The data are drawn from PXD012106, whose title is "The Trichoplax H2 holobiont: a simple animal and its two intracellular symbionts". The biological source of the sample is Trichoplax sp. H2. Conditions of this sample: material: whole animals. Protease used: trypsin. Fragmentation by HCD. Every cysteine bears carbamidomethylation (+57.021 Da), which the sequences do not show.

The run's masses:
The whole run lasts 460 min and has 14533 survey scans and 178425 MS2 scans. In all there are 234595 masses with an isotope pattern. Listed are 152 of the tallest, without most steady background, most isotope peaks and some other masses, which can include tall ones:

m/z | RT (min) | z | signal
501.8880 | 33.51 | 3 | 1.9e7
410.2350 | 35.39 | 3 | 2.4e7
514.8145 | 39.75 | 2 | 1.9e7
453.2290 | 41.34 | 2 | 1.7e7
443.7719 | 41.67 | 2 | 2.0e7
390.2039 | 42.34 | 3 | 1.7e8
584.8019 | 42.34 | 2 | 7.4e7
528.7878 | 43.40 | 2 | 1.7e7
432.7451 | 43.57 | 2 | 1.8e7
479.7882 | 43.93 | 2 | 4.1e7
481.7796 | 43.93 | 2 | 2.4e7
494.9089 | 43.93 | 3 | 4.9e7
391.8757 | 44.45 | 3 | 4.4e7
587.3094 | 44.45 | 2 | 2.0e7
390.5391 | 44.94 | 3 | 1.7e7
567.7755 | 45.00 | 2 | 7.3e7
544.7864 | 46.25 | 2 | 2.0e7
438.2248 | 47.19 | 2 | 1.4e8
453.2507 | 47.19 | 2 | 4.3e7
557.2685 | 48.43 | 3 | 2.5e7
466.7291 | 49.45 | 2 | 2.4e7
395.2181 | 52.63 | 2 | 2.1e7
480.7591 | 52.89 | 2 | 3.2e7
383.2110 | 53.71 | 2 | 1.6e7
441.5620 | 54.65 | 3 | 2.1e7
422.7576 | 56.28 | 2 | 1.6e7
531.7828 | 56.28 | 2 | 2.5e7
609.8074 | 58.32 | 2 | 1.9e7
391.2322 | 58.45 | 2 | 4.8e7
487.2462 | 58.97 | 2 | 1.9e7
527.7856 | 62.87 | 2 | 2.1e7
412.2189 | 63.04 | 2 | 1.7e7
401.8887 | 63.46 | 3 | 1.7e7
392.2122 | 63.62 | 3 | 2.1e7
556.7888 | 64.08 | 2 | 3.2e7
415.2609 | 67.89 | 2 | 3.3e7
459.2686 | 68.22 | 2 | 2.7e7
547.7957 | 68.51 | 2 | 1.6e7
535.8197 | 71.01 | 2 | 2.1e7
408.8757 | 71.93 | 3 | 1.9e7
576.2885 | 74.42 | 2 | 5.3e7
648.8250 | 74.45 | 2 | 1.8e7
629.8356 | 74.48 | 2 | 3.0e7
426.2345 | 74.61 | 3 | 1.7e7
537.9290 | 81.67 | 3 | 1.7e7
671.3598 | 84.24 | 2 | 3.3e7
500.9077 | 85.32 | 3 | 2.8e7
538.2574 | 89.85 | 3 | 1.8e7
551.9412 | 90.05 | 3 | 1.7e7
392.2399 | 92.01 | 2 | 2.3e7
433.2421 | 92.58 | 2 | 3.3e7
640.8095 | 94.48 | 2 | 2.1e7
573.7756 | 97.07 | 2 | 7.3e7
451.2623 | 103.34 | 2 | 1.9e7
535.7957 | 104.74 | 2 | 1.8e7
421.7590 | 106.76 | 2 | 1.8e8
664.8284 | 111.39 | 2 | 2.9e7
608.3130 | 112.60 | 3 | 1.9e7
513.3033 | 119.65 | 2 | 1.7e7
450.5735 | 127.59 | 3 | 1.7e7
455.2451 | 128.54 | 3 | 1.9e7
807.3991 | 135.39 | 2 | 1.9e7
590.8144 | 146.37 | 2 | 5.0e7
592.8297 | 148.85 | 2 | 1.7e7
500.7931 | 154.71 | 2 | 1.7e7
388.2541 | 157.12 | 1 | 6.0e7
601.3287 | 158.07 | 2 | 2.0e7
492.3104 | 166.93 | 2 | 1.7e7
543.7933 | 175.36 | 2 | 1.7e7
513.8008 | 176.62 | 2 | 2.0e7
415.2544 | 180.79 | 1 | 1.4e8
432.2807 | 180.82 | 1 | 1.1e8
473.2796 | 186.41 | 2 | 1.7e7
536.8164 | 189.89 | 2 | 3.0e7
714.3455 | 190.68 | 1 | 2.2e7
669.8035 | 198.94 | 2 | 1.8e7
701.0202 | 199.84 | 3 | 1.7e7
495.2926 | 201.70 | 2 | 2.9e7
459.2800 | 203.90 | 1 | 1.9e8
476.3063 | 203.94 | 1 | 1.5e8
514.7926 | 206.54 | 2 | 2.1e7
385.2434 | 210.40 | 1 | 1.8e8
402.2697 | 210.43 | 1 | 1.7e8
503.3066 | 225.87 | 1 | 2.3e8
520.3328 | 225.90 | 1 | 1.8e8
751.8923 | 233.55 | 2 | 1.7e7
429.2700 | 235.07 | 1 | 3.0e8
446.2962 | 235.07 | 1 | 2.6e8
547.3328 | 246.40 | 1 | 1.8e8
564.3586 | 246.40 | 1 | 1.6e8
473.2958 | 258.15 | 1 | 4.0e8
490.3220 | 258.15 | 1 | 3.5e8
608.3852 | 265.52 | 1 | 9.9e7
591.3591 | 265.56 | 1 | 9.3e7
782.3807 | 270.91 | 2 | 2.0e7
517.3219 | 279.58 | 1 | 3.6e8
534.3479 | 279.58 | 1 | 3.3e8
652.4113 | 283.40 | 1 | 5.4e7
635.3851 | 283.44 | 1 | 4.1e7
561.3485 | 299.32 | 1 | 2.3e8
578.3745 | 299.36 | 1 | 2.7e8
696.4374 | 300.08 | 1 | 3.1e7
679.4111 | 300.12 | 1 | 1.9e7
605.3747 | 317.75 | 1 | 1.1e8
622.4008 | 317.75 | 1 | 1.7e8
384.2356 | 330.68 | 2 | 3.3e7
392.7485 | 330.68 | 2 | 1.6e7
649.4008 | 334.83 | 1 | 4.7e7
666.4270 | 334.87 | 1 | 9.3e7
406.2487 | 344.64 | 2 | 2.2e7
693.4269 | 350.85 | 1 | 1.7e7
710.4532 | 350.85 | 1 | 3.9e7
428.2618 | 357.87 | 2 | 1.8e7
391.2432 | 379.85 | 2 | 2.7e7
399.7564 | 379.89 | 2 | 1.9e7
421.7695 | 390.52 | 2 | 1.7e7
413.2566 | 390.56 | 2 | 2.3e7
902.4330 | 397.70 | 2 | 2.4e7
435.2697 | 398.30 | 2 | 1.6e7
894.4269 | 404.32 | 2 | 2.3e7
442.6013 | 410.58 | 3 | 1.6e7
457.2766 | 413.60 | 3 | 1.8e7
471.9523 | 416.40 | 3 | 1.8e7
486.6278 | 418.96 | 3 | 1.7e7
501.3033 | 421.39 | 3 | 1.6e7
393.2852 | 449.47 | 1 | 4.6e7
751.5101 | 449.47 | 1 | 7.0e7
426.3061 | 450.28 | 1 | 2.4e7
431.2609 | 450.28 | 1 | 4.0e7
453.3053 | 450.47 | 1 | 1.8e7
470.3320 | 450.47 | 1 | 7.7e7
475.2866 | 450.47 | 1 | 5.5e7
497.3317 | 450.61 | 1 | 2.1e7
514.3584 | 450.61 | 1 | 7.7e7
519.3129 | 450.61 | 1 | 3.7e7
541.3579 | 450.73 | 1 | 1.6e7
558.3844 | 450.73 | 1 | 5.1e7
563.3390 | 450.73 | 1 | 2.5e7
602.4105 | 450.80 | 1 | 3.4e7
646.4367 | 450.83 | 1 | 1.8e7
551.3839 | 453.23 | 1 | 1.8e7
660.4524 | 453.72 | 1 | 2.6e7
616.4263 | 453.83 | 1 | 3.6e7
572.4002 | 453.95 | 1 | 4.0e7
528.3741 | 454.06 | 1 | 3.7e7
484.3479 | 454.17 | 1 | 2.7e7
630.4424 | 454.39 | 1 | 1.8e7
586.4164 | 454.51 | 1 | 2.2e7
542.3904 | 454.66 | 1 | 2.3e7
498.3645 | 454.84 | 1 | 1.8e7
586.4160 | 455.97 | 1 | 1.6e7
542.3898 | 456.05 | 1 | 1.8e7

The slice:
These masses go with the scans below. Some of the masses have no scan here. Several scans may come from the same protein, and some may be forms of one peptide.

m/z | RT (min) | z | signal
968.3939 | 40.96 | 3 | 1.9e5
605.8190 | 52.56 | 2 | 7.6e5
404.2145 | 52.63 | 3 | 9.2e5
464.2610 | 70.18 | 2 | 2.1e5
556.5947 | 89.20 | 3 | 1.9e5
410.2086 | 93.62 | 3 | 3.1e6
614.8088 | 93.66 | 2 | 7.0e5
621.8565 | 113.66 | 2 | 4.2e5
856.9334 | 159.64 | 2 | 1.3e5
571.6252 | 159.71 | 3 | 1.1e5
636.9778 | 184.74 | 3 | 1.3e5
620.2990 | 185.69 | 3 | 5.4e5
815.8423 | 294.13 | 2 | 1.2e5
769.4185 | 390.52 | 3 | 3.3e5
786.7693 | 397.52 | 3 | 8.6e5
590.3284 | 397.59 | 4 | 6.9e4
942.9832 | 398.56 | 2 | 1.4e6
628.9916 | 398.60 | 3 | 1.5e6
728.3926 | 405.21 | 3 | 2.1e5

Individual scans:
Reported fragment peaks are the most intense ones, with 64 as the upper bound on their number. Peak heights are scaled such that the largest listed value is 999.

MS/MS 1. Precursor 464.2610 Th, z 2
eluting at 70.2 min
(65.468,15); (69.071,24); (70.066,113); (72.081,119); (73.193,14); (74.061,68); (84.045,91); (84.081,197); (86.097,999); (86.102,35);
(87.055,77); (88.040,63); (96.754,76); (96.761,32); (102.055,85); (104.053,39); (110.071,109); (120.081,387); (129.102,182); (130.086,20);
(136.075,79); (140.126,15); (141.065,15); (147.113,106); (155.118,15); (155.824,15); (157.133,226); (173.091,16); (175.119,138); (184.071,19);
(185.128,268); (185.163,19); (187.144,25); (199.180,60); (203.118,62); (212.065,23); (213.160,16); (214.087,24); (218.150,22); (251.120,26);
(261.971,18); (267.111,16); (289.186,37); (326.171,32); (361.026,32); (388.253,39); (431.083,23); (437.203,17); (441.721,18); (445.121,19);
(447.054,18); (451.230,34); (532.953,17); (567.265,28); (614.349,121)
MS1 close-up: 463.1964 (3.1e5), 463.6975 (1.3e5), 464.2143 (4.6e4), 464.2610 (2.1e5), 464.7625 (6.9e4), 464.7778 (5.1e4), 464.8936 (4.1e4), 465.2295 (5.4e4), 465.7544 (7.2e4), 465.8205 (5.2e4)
Peptide call: IAEPEVAAK [firm]
From: Zinc finger ZPR1-type domain-containing protein (TRIADDRAFT_63291, B3RTP6, Trichoplax adhaerens)
Marked peaks: 147.113 = y1; 218.150 = y2; 289.186 = y3; 388.253 = y4; 614.349 = y6; 185.128 = b2; 129.102 = y1-18; 130.086 = y1-17; 157.133 = a2; 326.171 = PEV internal; 70.066 = immonium P; 72.081 = immonium V; 84.045 = immonium E-18; 84.081 = immonium K-17; 86.097 = immonium L/I; 102.055 = immonium E

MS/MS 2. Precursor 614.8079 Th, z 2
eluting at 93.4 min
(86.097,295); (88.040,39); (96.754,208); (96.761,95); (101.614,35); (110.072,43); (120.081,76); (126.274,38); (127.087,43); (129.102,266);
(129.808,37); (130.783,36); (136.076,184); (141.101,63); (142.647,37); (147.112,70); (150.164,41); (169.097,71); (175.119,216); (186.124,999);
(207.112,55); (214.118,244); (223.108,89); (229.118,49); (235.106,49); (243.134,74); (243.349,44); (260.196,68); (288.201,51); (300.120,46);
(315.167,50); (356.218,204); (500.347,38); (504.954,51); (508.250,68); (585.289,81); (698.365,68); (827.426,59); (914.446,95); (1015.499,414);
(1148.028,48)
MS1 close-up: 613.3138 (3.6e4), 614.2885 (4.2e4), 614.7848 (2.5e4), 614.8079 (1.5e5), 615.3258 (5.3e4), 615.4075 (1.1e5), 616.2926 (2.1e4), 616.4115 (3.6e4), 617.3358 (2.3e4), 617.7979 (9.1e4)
Peptide call: NVTSELCHIR [firm]
From: Carbonic anhydrase (TRIADDRAFT_63940, B3RXW0, Trichoplax adhaerens)
Marked peaks: 175.119 = y1; 288.201 = y2; 585.289 = y4; 698.365 = y5; 827.426 = y6; 914.446 = y7; 1015.499 = y8; 508.250 = y8(2+); 214.118 = b2; 315.167 = b3; 186.124 = a2; 243.134 = EL internal; 86.097 = immonium L/I; 110.072 = immonium H

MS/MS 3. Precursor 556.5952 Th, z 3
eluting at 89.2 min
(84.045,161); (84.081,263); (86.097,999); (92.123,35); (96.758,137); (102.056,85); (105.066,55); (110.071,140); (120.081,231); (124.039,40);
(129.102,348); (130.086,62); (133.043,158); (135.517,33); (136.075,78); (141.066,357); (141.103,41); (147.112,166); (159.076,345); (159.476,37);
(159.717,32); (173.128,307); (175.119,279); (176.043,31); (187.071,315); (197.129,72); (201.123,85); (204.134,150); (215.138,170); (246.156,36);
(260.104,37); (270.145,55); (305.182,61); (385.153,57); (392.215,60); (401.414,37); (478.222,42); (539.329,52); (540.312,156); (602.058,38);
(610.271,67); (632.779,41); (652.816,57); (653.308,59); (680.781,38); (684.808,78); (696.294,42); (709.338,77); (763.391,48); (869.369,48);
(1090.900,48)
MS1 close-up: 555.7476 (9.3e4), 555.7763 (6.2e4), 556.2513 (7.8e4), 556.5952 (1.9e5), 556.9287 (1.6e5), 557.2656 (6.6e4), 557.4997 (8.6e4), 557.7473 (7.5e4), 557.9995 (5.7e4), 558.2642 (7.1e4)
Peptide call: GELSNTGHSFM(ox)VSTGK [good]
From: Carbonic anhydrase (TRIADDRAFT_63940, B3RXW0, Trichoplax adhaerens)
Marked peaks: 147.112 = y1; 204.134 = y2; 305.182 = y3; 392.215 = y4; 684.808 = y13(2+); 187.071 = b2; 129.102 = y1-18; 130.086 = y1-17; 632.779 = y12-17(2+); 652.816 = y13-64(2+); 159.076 = a2; 173.128 = LS-28 internal; 201.123 = LS internal; 84.045 = immonium E-18; 84.081 = immonium K-17; 86.097 = immonium L/I; 102.056 = immonium E; 110.071 = immonium H; 120.081 = immonium F

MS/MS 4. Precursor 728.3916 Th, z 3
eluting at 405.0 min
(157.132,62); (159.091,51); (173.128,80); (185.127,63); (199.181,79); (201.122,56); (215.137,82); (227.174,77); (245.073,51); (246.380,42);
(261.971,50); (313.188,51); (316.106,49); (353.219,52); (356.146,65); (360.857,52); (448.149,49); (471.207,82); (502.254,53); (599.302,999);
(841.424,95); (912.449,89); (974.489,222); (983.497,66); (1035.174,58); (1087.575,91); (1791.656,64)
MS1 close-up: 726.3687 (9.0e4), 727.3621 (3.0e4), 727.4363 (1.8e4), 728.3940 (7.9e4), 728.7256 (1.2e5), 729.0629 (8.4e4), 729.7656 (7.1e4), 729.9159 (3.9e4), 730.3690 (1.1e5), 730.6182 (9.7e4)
Peptide call: GLKNVFDEAILAALEPPEEK [good]
From: Cdc42hs complexed with A peptide derived from P-21 activated kinase (TRIADDRAFT_50431, B3S037, Trichoplax adhaerens)
Marked peaks: 502.254 = y4; 599.302 = y5; 841.424 = y7; 983.497 = y9; 974.489 = b9; 1087.575 = b10; 157.132 = AI-28 internal; 185.127 = AI internal; 199.181 = IL-28 internal; 227.174 = IL internal; 356.146 = PEE internal

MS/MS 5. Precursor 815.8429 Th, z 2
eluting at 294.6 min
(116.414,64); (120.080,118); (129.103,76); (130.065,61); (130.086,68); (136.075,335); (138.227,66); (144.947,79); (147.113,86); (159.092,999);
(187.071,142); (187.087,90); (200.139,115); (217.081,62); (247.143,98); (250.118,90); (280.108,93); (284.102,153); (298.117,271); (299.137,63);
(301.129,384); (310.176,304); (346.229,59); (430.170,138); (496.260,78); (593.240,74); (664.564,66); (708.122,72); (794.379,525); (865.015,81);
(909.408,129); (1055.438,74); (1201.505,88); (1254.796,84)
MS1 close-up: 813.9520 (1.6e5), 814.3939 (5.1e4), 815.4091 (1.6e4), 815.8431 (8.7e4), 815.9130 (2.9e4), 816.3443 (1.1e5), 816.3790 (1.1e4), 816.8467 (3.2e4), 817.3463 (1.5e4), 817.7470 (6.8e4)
Peptide call: (ac)-SWNYEDPNSWYK [firm]
From: Carbonic anhydrase (TRIADDRAFT_63940, B3RXW0, Trichoplax adhaerens)
Marked peaks: 147.113 = y1; 310.176 = y2; 496.260 = y3; 794.379 = y6; 909.408 = y7; 1201.505 = y9; 430.170 = b3; 593.240 = b4; 129.103 = y1-18; 130.086 = y1-17; 298.117 = b2-18; 299.137 = PNS internal; 301.129 = WN internal; 136.075 = immonium Y; 159.092 = immonium W

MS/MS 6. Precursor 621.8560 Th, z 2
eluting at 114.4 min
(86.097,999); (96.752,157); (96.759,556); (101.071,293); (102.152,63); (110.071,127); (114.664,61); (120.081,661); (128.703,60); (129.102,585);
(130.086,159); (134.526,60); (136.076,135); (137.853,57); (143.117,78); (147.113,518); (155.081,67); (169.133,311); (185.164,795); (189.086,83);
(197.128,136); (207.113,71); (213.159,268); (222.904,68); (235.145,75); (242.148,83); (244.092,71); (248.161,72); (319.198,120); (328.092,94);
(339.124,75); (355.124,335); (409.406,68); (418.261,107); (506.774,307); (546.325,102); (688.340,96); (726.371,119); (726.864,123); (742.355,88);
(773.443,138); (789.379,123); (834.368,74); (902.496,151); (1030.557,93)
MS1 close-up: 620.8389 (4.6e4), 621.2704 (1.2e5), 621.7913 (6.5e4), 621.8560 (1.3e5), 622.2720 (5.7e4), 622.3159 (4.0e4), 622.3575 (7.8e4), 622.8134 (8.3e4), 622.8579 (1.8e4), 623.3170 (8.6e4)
Peptide call: VLQENIQVATK [firm]
From: Uncharacterized protein (TRIADDRAFT_55115, B3RU07, Trichoplax adhaerens)
Marked peaks: 147.113 = y1; 248.161 = y2; 319.198 = y3; 418.261 = y4; 546.325 = y5; 773.443 = y7; 902.496 = y8; 1030.557 = y9; 213.159 = b2; 129.102 = y1-18; 130.086 = y1-17; 506.774 = y9-18(2+); 185.164 = a2; 242.148 = LQ internal; 244.092 = EN internal; 86.097 = immonium L/I; 101.071 = immonium Q

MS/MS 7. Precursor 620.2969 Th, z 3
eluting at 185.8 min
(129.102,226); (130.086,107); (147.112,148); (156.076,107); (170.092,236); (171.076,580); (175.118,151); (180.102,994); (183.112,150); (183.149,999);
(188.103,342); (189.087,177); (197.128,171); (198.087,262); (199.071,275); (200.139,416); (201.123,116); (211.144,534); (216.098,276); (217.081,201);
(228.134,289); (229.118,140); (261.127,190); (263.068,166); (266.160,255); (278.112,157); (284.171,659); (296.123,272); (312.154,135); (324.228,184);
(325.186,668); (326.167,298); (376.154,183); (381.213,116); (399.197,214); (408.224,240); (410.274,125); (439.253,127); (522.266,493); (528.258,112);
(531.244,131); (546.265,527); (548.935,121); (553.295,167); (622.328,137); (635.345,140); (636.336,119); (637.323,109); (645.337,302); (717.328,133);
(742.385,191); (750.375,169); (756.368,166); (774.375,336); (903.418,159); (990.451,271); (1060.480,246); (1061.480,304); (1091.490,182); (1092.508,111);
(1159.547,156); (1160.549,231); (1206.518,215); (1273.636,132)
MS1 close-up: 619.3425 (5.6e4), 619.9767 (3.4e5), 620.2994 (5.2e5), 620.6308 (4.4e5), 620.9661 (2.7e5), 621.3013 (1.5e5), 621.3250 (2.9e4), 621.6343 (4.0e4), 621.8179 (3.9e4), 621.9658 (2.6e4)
Peptide call: QSPINLDTSEEVFDHK [firm]
From: Carbonic anhydrase (TRIADDRAFT_63940, B3RXW0, Trichoplax adhaerens)
Marked peaks: 147.112 = y1; 284.171 = y2; 399.197 = y3; 546.265 = y4; 645.337 = y5; 774.375 = y6; 903.418 = y7; 990.451 = y8; 1091.490 = y9; 1206.518 = y10; 717.328 = y12(2+); 216.098 = b2; 129.102 = y1-18; 130.086 = y1-17; 266.160 = y2-18; 528.258 = y4-18; 756.368 = y6-18; 198.087 = b2-18; 199.071 = b2-17; 296.123 = b3-17; 408.224 = b4-18; 522.266 = b5-18; 635.345 = b6-18; 636.336 = b6-17; 750.375 = b7-18; 188.103 = a2; 325.186 = PIN internal; 553.295 = PINLD internal

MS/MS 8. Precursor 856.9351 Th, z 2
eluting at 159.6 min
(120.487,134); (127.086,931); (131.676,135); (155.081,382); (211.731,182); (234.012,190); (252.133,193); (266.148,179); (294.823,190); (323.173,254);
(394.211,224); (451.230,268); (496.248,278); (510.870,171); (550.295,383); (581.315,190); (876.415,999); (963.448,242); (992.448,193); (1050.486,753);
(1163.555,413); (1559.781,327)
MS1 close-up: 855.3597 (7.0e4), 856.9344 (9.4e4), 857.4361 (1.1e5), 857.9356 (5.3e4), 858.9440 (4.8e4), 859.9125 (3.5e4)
Peptide call: GPPAQVISSPPADYTGR [firm]
From: Uncharacterized protein (TRIADDRAFT_55115, B3RU07, Trichoplax adhaerens)
Marked peaks: 496.248 = y4; 876.415 = y8; 963.448 = y9; 1050.486 = y10; 1163.555 = y11; 155.081 = b2; 252.133 = b3; 323.173 = b4; 451.230 = b5; 550.295 = b6; 127.086 = a2; 266.148 = PPA internal

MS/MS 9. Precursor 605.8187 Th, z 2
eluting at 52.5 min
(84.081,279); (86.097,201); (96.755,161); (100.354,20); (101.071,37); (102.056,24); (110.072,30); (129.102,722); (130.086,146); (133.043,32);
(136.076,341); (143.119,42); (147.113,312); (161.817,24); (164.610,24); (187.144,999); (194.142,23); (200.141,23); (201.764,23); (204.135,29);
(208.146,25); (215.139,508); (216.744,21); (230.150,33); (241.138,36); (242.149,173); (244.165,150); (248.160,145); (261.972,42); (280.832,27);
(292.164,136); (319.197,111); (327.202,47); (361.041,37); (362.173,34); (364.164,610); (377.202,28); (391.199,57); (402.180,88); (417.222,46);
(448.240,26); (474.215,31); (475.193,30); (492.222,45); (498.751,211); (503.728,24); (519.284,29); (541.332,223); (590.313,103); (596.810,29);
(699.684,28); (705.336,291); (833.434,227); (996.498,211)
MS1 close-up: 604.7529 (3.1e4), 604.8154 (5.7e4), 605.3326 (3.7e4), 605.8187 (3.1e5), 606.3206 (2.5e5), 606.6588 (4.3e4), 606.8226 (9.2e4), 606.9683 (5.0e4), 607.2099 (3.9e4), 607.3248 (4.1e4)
Peptide call: TLYKDAAEATK [firm]
From: Carbonic anhydrase (TRIADDRAFT_63940, B3RXW0, Trichoplax adhaerens)
Marked peaks: 147.113 = y1; 248.160 = y2; 319.197 = y3; 448.240 = y4; 590.313 = y6; 705.336 = y7; 833.434 = y8; 417.222 = y8(2+); 996.498 = y9; 498.751 = y9(2+); 215.139 = b2; 129.102 = y1-18; 130.086 = y1-17; 230.150 = y2-18; 187.144 = a2; 596.810 = precursor-18(2+); 292.164 = YK internal; 84.081 = immonium K-17; 86.097 = immonium L/I; 102.056 = immonium E; 136.076 = immonium Y

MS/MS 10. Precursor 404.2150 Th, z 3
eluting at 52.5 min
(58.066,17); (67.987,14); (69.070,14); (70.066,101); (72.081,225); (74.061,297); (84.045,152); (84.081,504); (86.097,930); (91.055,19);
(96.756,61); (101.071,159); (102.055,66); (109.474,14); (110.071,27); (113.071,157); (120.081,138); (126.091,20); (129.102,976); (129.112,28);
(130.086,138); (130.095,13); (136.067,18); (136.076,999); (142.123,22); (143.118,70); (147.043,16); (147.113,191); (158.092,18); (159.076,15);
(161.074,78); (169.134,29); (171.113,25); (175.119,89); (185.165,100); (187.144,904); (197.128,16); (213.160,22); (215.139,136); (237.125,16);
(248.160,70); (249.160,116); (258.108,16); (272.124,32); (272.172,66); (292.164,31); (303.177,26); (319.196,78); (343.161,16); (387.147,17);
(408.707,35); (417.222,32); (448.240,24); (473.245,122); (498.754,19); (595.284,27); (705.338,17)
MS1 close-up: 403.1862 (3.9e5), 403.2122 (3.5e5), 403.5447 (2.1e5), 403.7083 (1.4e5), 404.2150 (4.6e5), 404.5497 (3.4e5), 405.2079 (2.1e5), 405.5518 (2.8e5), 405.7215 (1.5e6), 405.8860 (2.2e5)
The same neutral mass as scan 9, in a different charge state and at about the same time. Shared peaks include scan 9's b2, y1, y2, y3, y4, y7, y8(2+) and y9(2+).
Peptide call: TLYKDAAEATK [firm]
From: Carbonic anhydrase (TRIADDRAFT_63940, B3RXW0, Trichoplax adhaerens)
Marked peaks: 147.113 = y1; 74.061 = y1(2+); 248.160 = y2; 319.196 = y3; 448.240 = y4; 705.338 = y7; 417.222 = y8(2+); 498.754 = y9(2+); 215.139 = b2; 129.102 = y1-18; 130.086 = y1-17; 408.707 = y8-17(2+); 197.128 = b2-18; 187.144 = a2; 258.108 = DAA internal; 272.124 = AAE internal; 292.164 = YK internal; 343.161 = AAEA internal; 84.045 = immonium E-18; 84.081 = immonium K-17; 86.097 = immonium L/I; 102.055 = immonium E; 136.076 = immonium Y

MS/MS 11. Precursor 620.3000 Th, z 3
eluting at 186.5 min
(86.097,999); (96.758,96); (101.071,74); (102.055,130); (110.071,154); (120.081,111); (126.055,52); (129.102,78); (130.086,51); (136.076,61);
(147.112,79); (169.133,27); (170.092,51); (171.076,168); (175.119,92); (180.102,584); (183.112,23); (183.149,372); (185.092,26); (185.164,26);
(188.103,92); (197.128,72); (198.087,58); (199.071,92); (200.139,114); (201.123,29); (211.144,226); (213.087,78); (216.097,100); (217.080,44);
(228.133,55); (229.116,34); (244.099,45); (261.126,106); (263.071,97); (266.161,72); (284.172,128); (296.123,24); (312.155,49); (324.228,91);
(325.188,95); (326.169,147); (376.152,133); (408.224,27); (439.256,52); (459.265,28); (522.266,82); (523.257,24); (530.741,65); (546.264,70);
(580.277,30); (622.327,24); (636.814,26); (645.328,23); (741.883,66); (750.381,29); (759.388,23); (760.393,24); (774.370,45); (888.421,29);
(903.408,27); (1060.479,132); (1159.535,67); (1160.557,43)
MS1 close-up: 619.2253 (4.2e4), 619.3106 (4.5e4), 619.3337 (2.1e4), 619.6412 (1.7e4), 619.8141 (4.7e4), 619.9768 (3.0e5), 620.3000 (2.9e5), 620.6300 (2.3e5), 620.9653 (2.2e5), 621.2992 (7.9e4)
The same precursor as scan 7. Recurring here: that scan's b2, y1, y2, y4, y5, y6 and y7.
Peptide call: QSPINLDTSEEVFDHK [good]
From: Carbonic anhydrase (TRIADDRAFT_63940, B3RXW0, Trichoplax adhaerens)
Marked peaks: 147.112 = y1; 284.172 = y2; 546.264 = y4; 645.328 = y5; 774.370 = y6; 903.408 = y7; 216.097 = b2; 129.102 = y1-18; 130.086 = y1-17; 266.161 = y2-18; 198.087 = b2-18; 199.071 = b2-17; 296.123 = b3-17; 408.224 = b4-18; 522.266 = b5-18; 523.257 = b5-17; 750.381 = b7-18; 101.071 = a1; 188.103 = a2; 325.188 = PIN internal; 86.097 = immonium L/I; 102.055 = immonium E; 110.071 = immonium H; 120.081 = immonium F

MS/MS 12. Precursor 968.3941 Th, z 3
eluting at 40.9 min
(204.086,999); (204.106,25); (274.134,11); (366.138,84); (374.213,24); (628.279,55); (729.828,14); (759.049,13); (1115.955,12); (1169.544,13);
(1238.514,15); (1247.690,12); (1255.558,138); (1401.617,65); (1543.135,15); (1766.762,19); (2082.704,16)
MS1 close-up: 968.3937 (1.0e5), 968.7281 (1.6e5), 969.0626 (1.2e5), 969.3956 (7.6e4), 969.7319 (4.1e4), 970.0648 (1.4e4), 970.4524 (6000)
Peptide call: no confident match

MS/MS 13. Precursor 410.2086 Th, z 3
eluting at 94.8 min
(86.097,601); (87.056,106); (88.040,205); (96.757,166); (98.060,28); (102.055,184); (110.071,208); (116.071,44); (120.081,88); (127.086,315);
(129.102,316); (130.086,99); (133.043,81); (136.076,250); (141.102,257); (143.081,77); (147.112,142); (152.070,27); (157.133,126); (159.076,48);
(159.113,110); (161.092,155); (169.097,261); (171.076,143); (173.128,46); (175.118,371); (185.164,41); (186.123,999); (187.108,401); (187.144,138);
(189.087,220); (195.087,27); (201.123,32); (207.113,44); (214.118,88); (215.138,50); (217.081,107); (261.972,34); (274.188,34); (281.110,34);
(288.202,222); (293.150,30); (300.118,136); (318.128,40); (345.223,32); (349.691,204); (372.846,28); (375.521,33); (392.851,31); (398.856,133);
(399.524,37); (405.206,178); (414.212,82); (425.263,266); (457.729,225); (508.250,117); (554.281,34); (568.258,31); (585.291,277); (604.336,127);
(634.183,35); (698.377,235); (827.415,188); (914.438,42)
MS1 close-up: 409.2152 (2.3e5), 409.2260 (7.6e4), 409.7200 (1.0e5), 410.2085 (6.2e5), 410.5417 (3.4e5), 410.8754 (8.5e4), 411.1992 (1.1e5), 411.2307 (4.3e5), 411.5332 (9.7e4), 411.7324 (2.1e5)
Same neutral mass as scan 2, in a different charge state. Recurring here: scan 2's b2, y1, y2, y4, y5, y6, y7 and y8(2+).
Peptide call: NVTSELCHIR [firm]
From: Carbonic anhydrase (TRIADDRAFT_63940, B3RXW0, Trichoplax adhaerens)
Marked peaks: 175.118 = y1; 288.202 = y2; 425.263 = y3; 585.291 = y4; 293.150 = y4(2+); 698.377 = y5; 349.691 = y5(2+); 827.415 = y6; 414.212 = y6(2+); 914.438 = y7; 457.729 = y7(2+); 508.250 = y8(2+); 214.118 = b2; 568.258 = y4-17; 405.206 = y6-18(2+); 87.056 = a1; 186.123 = a2; 161.092 = TS-28 internal; 171.076 = TS-18 internal; 173.128 = VT-28 internal; 189.087 = TS internal; 201.123 = VT internal; 217.081 = SE internal; 300.118 = TSE-18 internal; 318.128 = TSE internal; 86.097 = immonium L/I; 102.055 = immonium E; 110.071 = immonium H; 133.043 = immonium C(cam)

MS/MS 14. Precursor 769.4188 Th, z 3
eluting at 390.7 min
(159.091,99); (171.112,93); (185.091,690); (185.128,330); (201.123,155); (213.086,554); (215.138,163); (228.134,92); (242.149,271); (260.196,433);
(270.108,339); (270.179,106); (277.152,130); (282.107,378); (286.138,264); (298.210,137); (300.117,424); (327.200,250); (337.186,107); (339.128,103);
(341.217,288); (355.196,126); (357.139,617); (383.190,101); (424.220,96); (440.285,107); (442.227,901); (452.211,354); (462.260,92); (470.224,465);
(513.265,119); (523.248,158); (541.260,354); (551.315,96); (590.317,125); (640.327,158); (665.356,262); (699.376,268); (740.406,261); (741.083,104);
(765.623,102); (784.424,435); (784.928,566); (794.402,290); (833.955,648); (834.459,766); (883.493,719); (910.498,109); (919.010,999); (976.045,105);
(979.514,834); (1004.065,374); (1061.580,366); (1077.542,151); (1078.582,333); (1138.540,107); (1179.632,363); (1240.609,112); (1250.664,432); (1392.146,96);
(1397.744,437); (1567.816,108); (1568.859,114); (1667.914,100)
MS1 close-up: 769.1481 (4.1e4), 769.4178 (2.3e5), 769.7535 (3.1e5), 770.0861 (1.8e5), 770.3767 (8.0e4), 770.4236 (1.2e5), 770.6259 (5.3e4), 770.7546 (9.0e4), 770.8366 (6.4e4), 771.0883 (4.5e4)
Peptide call: SPDGLAVVGIFATVGKENYQLK [firm]
From: Carbonic anhydrase (TRIADDRAFT_63940, B3RXW0, Trichoplax adhaerens)
Marked peaks: 260.196 = y2; 551.315 = y4; 665.356 = y5; 794.402 = y6; 979.514 = y8; 1078.582 = y9; 1179.632 = y10; 590.317 = y10(2+); 1250.664 = y11; 1397.744 = y12; 699.376 = y12(2+); 784.424 = y14(2+); 833.955 = y15(2+); 883.493 = y16(2+); 919.010 = y17(2+); 1004.065 = y19(2+); 1061.580 = y20(2+); 740.406 = y21(3+); 185.091 = b2; 300.117 = b3; 357.139 = b4; 470.224 = b5; 541.260 = b6; 640.327 = b7; 910.498 = y17-17(2+); 282.107 = b3-18; 339.128 = b4-18; 452.211 = b5-18; 523.248 = b6-18; 442.227 = a5; 513.265 = a6; 171.112 = GL internal; 185.128 = LA internal; 201.123 = TV internal; 213.086 = PD internal; 242.149 = QL internal; 270.108 = PDG internal; 270.179 = AVV internal; 286.138 = DGL internal; 327.200 = AVVG internal; 341.217 = GLAV internal; 383.190 = PDGL internal; 784.928 = y14(2+) M+1; 834.459 = y15(2+) M+1

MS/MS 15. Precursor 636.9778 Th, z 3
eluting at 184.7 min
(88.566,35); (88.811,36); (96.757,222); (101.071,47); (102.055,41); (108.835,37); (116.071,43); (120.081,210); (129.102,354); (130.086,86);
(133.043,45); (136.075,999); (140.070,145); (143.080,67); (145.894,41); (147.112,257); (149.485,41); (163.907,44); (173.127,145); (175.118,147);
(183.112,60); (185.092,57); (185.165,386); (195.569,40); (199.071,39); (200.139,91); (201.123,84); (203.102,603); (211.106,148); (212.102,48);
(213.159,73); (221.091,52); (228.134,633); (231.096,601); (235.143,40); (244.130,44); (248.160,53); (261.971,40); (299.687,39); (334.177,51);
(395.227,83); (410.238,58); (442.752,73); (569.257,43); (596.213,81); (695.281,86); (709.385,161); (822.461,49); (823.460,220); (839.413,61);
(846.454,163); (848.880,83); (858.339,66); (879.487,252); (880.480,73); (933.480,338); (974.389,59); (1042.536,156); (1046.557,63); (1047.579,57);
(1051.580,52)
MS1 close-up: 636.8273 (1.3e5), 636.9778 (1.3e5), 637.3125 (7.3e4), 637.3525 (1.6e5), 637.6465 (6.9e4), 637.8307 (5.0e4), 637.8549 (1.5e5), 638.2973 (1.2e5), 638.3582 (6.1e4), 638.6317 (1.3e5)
Peptide call: LVERPLDIDYVCCEK [good]
From: Carbonic anhydrase (TRIADDRAFT_63940, B3RXW0, Trichoplax adhaerens)
Marked peaks: 147.112 = y1; 596.213 = y4; 695.281 = y5; 858.339 = y6; 848.880 = y13(2+); 213.159 = b2; 823.460 = b7; 1051.580 = b9; 129.102 = y1-18; 130.086 = y1-17; 185.165 = a2; 102.055 = immonium E; 133.043 = immonium C(cam); 136.075 = immonium Y

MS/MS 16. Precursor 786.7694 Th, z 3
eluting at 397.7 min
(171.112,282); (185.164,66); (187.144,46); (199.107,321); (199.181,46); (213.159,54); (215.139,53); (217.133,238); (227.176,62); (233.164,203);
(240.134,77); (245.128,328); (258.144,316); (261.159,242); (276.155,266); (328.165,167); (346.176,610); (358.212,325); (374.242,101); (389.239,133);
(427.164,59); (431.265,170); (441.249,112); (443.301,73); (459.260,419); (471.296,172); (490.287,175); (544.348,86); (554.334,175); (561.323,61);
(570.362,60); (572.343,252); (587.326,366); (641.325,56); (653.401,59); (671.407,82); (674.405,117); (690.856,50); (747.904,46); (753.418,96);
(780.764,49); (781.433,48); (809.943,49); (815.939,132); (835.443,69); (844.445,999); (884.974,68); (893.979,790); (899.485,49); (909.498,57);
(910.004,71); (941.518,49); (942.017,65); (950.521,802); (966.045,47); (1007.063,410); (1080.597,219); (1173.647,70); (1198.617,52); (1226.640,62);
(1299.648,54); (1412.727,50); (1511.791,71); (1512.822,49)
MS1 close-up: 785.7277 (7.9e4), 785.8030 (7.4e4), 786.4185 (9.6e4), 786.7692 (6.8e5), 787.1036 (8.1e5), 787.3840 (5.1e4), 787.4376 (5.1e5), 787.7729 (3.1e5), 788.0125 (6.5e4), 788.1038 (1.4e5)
Peptide call: TPFLLVGTQIDLRDDLATIEK [firm]
From: Cdc42hs complexed with A peptide derived from P-21 activated kinase (TRIADDRAFT_50431, B3S037, Trichoplax adhaerens)
Marked peaks: 276.155 = y2; 389.239 = y3; 490.287 = y4; 561.323 = y5; 674.405 = y6; 1173.647 = y10; 587.326 = y10(2+); 815.939 = y14(2+); 844.445 = y15(2+); 893.979 = y16(2+); 950.521 = y17(2+); 1007.063 = y18(2+); 1080.597 = y19(2+); 199.107 = b2; 346.176 = b3; 459.260 = b4; 572.343 = b5; 671.407 = b6; 899.485 = b16(2+); 258.144 = y2-18; 1511.791 = y13-18; 835.443 = y15-18(2+); 884.974 = y16-18(2+); 941.518 = y17-18(2+); 328.165 = b3-18; 441.249 = b4-18; 554.334 = b5-18; 653.401 = b6-18; 171.112 = a2; 431.265 = a4; 544.348 = a5; 780.764 = precursor-18(3+); 185.164 = LV-28 internal; 187.144 = TI-28 internal; 199.181 = LL-28 internal; 213.159 = LV internal; 215.139 = TI internal; 217.133 = PF-28 internal; 227.176 = LL internal; 233.164 = FL-28 internal; 245.128 = PF internal; 261.159 = FL internal; 358.212 = PFL internal; 374.242 = FLL internal; 471.296 = PFLL internal; 570.362 = PFLLV internal; 942.017 = y17-18(2+) M+1

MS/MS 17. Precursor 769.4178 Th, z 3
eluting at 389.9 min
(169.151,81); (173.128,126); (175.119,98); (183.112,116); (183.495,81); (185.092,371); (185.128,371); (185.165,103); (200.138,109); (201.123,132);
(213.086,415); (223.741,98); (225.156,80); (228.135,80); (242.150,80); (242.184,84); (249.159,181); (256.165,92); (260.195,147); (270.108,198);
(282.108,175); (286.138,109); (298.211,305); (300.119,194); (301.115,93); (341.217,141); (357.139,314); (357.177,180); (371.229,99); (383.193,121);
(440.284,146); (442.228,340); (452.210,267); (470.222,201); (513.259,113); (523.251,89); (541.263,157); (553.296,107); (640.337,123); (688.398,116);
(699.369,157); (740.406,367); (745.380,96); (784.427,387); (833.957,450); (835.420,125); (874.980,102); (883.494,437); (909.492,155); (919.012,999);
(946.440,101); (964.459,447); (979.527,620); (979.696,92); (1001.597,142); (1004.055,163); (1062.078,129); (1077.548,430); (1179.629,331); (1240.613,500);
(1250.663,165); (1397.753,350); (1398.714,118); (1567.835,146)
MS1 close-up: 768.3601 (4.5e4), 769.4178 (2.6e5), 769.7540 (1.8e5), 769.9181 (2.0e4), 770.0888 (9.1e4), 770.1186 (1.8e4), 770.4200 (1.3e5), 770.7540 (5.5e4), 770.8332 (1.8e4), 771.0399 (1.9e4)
Same precursor as scan 14. Shared peaks include scan 14's y12, y12(2+), y14(2+), y15(2+), y16(2+), y17(2+), y19(2+) and y21(3+).
Peptide call: SPDGLAVVGIFATVGKENYQLK [firm]
From: Carbonic anhydrase (TRIADDRAFT_63940, B3RXW0, Trichoplax adhaerens)
Marked peaks: 260.195 = y2; 979.527 = y8; 1179.629 = y10; 1250.663 = y11; 1397.753 = y12; 699.369 = y12(2+); 1567.835 = y14; 784.427 = y14(2+); 833.957 = y15(2+); 883.494 = y16(2+); 919.012 = y17(2+); 1004.055 = y19(2+); 740.406 = y21(3+); 185.092 = b2; 300.119 = b3; 357.139 = b4; 470.222 = b5; 541.263 = b6; 640.337 = b7; 909.492 = b10; 242.184 = y2-18; 371.229 = y3-17; 874.980 = y16-17(2+); 282.108 = b3-18; 452.210 = b5-18; 523.251 = b6-18; 442.228 = a5; 173.128 = TV-28 internal; 183.112 = TV-18 internal; 185.128 = LA internal; 201.123 = TV internal; 213.086 = PD internal; 242.150 = QL internal; 256.165 = VVG internal; 270.108 = PDG internal; 286.138 = DGL internal; 341.217 = GLAV internal; 357.177 = DGLA internal; 383.193 = PDGL internal; 553.296 = PDGLAV internal

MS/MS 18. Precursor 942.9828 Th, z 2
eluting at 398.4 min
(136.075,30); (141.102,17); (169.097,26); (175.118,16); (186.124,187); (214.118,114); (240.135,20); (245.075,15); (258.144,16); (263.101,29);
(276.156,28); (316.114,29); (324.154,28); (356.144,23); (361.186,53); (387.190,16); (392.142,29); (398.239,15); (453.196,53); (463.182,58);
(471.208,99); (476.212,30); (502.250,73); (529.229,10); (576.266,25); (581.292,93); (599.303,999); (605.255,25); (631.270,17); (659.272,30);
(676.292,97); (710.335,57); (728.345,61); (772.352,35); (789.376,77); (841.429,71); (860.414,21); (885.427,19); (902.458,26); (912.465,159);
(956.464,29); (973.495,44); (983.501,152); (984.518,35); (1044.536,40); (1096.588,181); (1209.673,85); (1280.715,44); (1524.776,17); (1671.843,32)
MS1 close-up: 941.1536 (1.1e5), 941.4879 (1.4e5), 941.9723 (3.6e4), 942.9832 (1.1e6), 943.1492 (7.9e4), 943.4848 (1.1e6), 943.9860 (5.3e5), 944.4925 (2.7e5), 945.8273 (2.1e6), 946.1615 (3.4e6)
Compared with scan 4, the neutral mass is about 298.20 Da lighter. The peaks in common include that scan's y4, y5, y7 and y9. Shifted by that mass: scan 4's b9 to 676.292 (b6 here), b10 to 789.376 (b7 here).
Peptide call: NVFDEAILAALEPPEEK [firm]
From: Cdc42hs complexed with A peptide derived from P-21 activated kinase (TRIADDRAFT_50431, B3S037, Trichoplax adhaerens)
Marked peaks: 276.156 = y2; 502.250 = y4; 599.303 = y5; 728.345 = y6; 841.429 = y7; 912.465 = y8; 983.501 = y9; 1096.588 = y10; 1209.673 = y11; 1280.715 = y12; 1524.776 = y14; 1671.843 = y15; 214.118 = b2; 361.186 = b3; 476.212 = b4; 605.255 = b5; 676.292 = b6; 789.376 = b7; 902.458 = b8; 973.495 = b9; 1044.536 = b10; 258.144 = y2-18; 387.190 = y3-18; 581.292 = y5-18; 710.335 = y6-18; 659.272 = b6-17; 772.352 = b7-17; 885.427 = b8-17; 956.464 = b9-17; 186.124 = a2; 245.075 = DE internal; 263.101 = FD internal; 316.114 = DEA internal; 324.154 = EPP internal; 356.144 = PEE internal; 392.142 = FDE internal; 453.196 = EPPE internal; 463.182 = FDEA internal

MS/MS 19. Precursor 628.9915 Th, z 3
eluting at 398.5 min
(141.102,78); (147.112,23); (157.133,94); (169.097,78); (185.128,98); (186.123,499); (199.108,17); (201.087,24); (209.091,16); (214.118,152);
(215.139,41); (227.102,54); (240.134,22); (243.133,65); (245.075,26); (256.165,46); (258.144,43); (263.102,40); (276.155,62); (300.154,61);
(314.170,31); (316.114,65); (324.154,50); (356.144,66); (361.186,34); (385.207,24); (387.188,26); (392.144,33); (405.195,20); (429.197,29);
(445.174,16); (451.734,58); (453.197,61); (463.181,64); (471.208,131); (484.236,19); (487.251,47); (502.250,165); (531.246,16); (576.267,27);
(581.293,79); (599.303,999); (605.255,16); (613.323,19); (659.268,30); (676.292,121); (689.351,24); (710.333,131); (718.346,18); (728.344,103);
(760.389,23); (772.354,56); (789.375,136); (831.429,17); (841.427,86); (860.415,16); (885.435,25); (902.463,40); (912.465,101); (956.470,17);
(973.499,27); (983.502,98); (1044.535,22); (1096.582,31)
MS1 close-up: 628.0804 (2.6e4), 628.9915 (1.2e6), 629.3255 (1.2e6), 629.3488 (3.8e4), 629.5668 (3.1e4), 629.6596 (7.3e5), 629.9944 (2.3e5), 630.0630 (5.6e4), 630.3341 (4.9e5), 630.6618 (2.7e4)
The same neutral mass as scan 18, at another charge and at about the same time. Recurring here: that scan's y2, y4, y5, y6, y7, y8, y9 and y10.
Peptide call: NVFDEAILAALEPPEEK [firm]
From: Cdc42hs complexed with A peptide derived from P-21 activated kinase (TRIADDRAFT_50431, B3S037, Trichoplax adhaerens)
Marked peaks: 147.112 = y1; 276.155 = y2; 405.195 = y3; 502.250 = y4; 599.303 = y5; 300.154 = y5(2+); 728.344 = y6; 841.427 = y7; 912.465 = y8; 983.502 = y9; 1096.582 = y10; 214.118 = b2; 361.186 = b3; 605.255 = b5; 676.292 = b6; 789.375 = b7; 902.463 = b8; 973.499 = b9; 1044.535 = b10; 258.144 = y2-18; 387.188 = y3-18; 484.236 = y4-18; 581.293 = y5-18; 710.333 = y6-18; 659.268 = b6-17; 772.354 = b7-17; 885.435 = b8-17; 956.470 = b9-17; 186.123 = a2; 157.133 = AI-28 internal; 185.128 = AI internal; 199.108 = EP-28 internal; 201.087 = EA internal; 209.091 = EP-18 internal; 215.139 = LE-28 internal; 227.102 = EP internal; 243.133 = LE internal; 245.075 = DE internal; 256.165 = LAA internal; 263.102 = FD internal; 314.170 = EAI internal; 316.114 = DEA internal; 324.154 = EPP internal; 356.144 = PEE internal; 385.207 = AALE internal; 392.144 = FDE internal; 429.197 = DEAI internal; 453.197 = EPPE internal; 463.181 = FDEA internal

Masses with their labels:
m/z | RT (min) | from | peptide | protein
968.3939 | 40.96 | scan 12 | unknown | -
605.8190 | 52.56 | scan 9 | TLYKDAAEATK | Carbonic anhydrase (B3RXW0)
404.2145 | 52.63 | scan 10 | TLYKDAAEATK | Carbonic anhydrase (B3RXW0)
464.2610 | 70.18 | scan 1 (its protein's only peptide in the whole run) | IAEPEVAAK | Zinc finger ZPR1-type domain-containing protein (B3RTP6) (rests on one peptide)
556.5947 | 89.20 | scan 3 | GELSNTGHSFM(ox)VSTGK | Carbonic anhydrase (B3RXW0)
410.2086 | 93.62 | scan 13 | NVTSELCHIR | Carbonic anhydrase (B3RXW0)
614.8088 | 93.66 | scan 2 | NVTSELCHIR | Carbonic anhydrase (B3RXW0)
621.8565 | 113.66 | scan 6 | VLQENIQVATK | Uncharacterized protein (B3RU07)
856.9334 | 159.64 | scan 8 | GPPAQVISSPPADYTGR | Uncharacterized protein (B3RU07)
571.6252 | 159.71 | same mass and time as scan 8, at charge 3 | GPPAQVISSPPADYTGR | Uncharacterized protein (B3RU07)
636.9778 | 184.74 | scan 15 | LVERPLDIDYVCCEK | Carbonic anhydrase (B3RXW0)
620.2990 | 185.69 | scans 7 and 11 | QSPINLDTSEEVFDHK | Carbonic anhydrase (B3RXW0)
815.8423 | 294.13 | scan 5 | (ac)-SWNYEDPNSWYK | Carbonic anhydrase (B3RXW0)
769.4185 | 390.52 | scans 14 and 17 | SPDGLAVVGIFATVGKENYQLK | Carbonic anhydrase (B3RXW0)
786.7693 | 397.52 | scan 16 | TPFLLVGTQIDLRDDLATIEK | Cdc42hs complexed with A peptide derived from P-21 activated kinase (B3S037)
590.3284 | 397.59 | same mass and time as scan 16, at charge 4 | TPFLLVGTQIDLRDDLATIEK | Cdc42hs complexed with A peptide derived from P-21 activated kinase (B3S037)
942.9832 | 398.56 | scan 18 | NVFDEAILAALEPPEEK | Cdc42hs complexed with A peptide derived from P-21 activated kinase (B3S037)
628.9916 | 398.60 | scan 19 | NVFDEAILAALEPPEEK | Cdc42hs complexed with A peptide derived from P-21 activated kinase (B3S037)
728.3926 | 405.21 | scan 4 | GLKNVFDEAILAALEPPEEK | Cdc42hs complexed with A peptide derived from P-21 activated kinase (B3S037)

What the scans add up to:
- Scans 2, 3, 5, 7, 9, 10, 11, 13, 14, 15 and 17: 7 peptides of Carbonic anhydrase (TRIADDRAFT_63940, B3RXW0, Trichoplax adhaerens). These scans cover residues 2-13, 23-69 and 121-163 of its 256 residues.
- Scans 4, 16, 18 and 19: 3 peptides of Cdc42hs complexed with A peptide derived from P-21 activated kinase (TRIADDRAFT_50431, B3S037, Trichoplax adhaerens). These scans cover residues 104-124 and 160-179 of its 187 residues.
- Scans 6 and 8: 2 peptides of Uncharacterized protein (TRIADDRAFT_55115, B3RU07, Trichoplax adhaerens). These scans cover residues 12-28 and 208-218 of its 243 residues.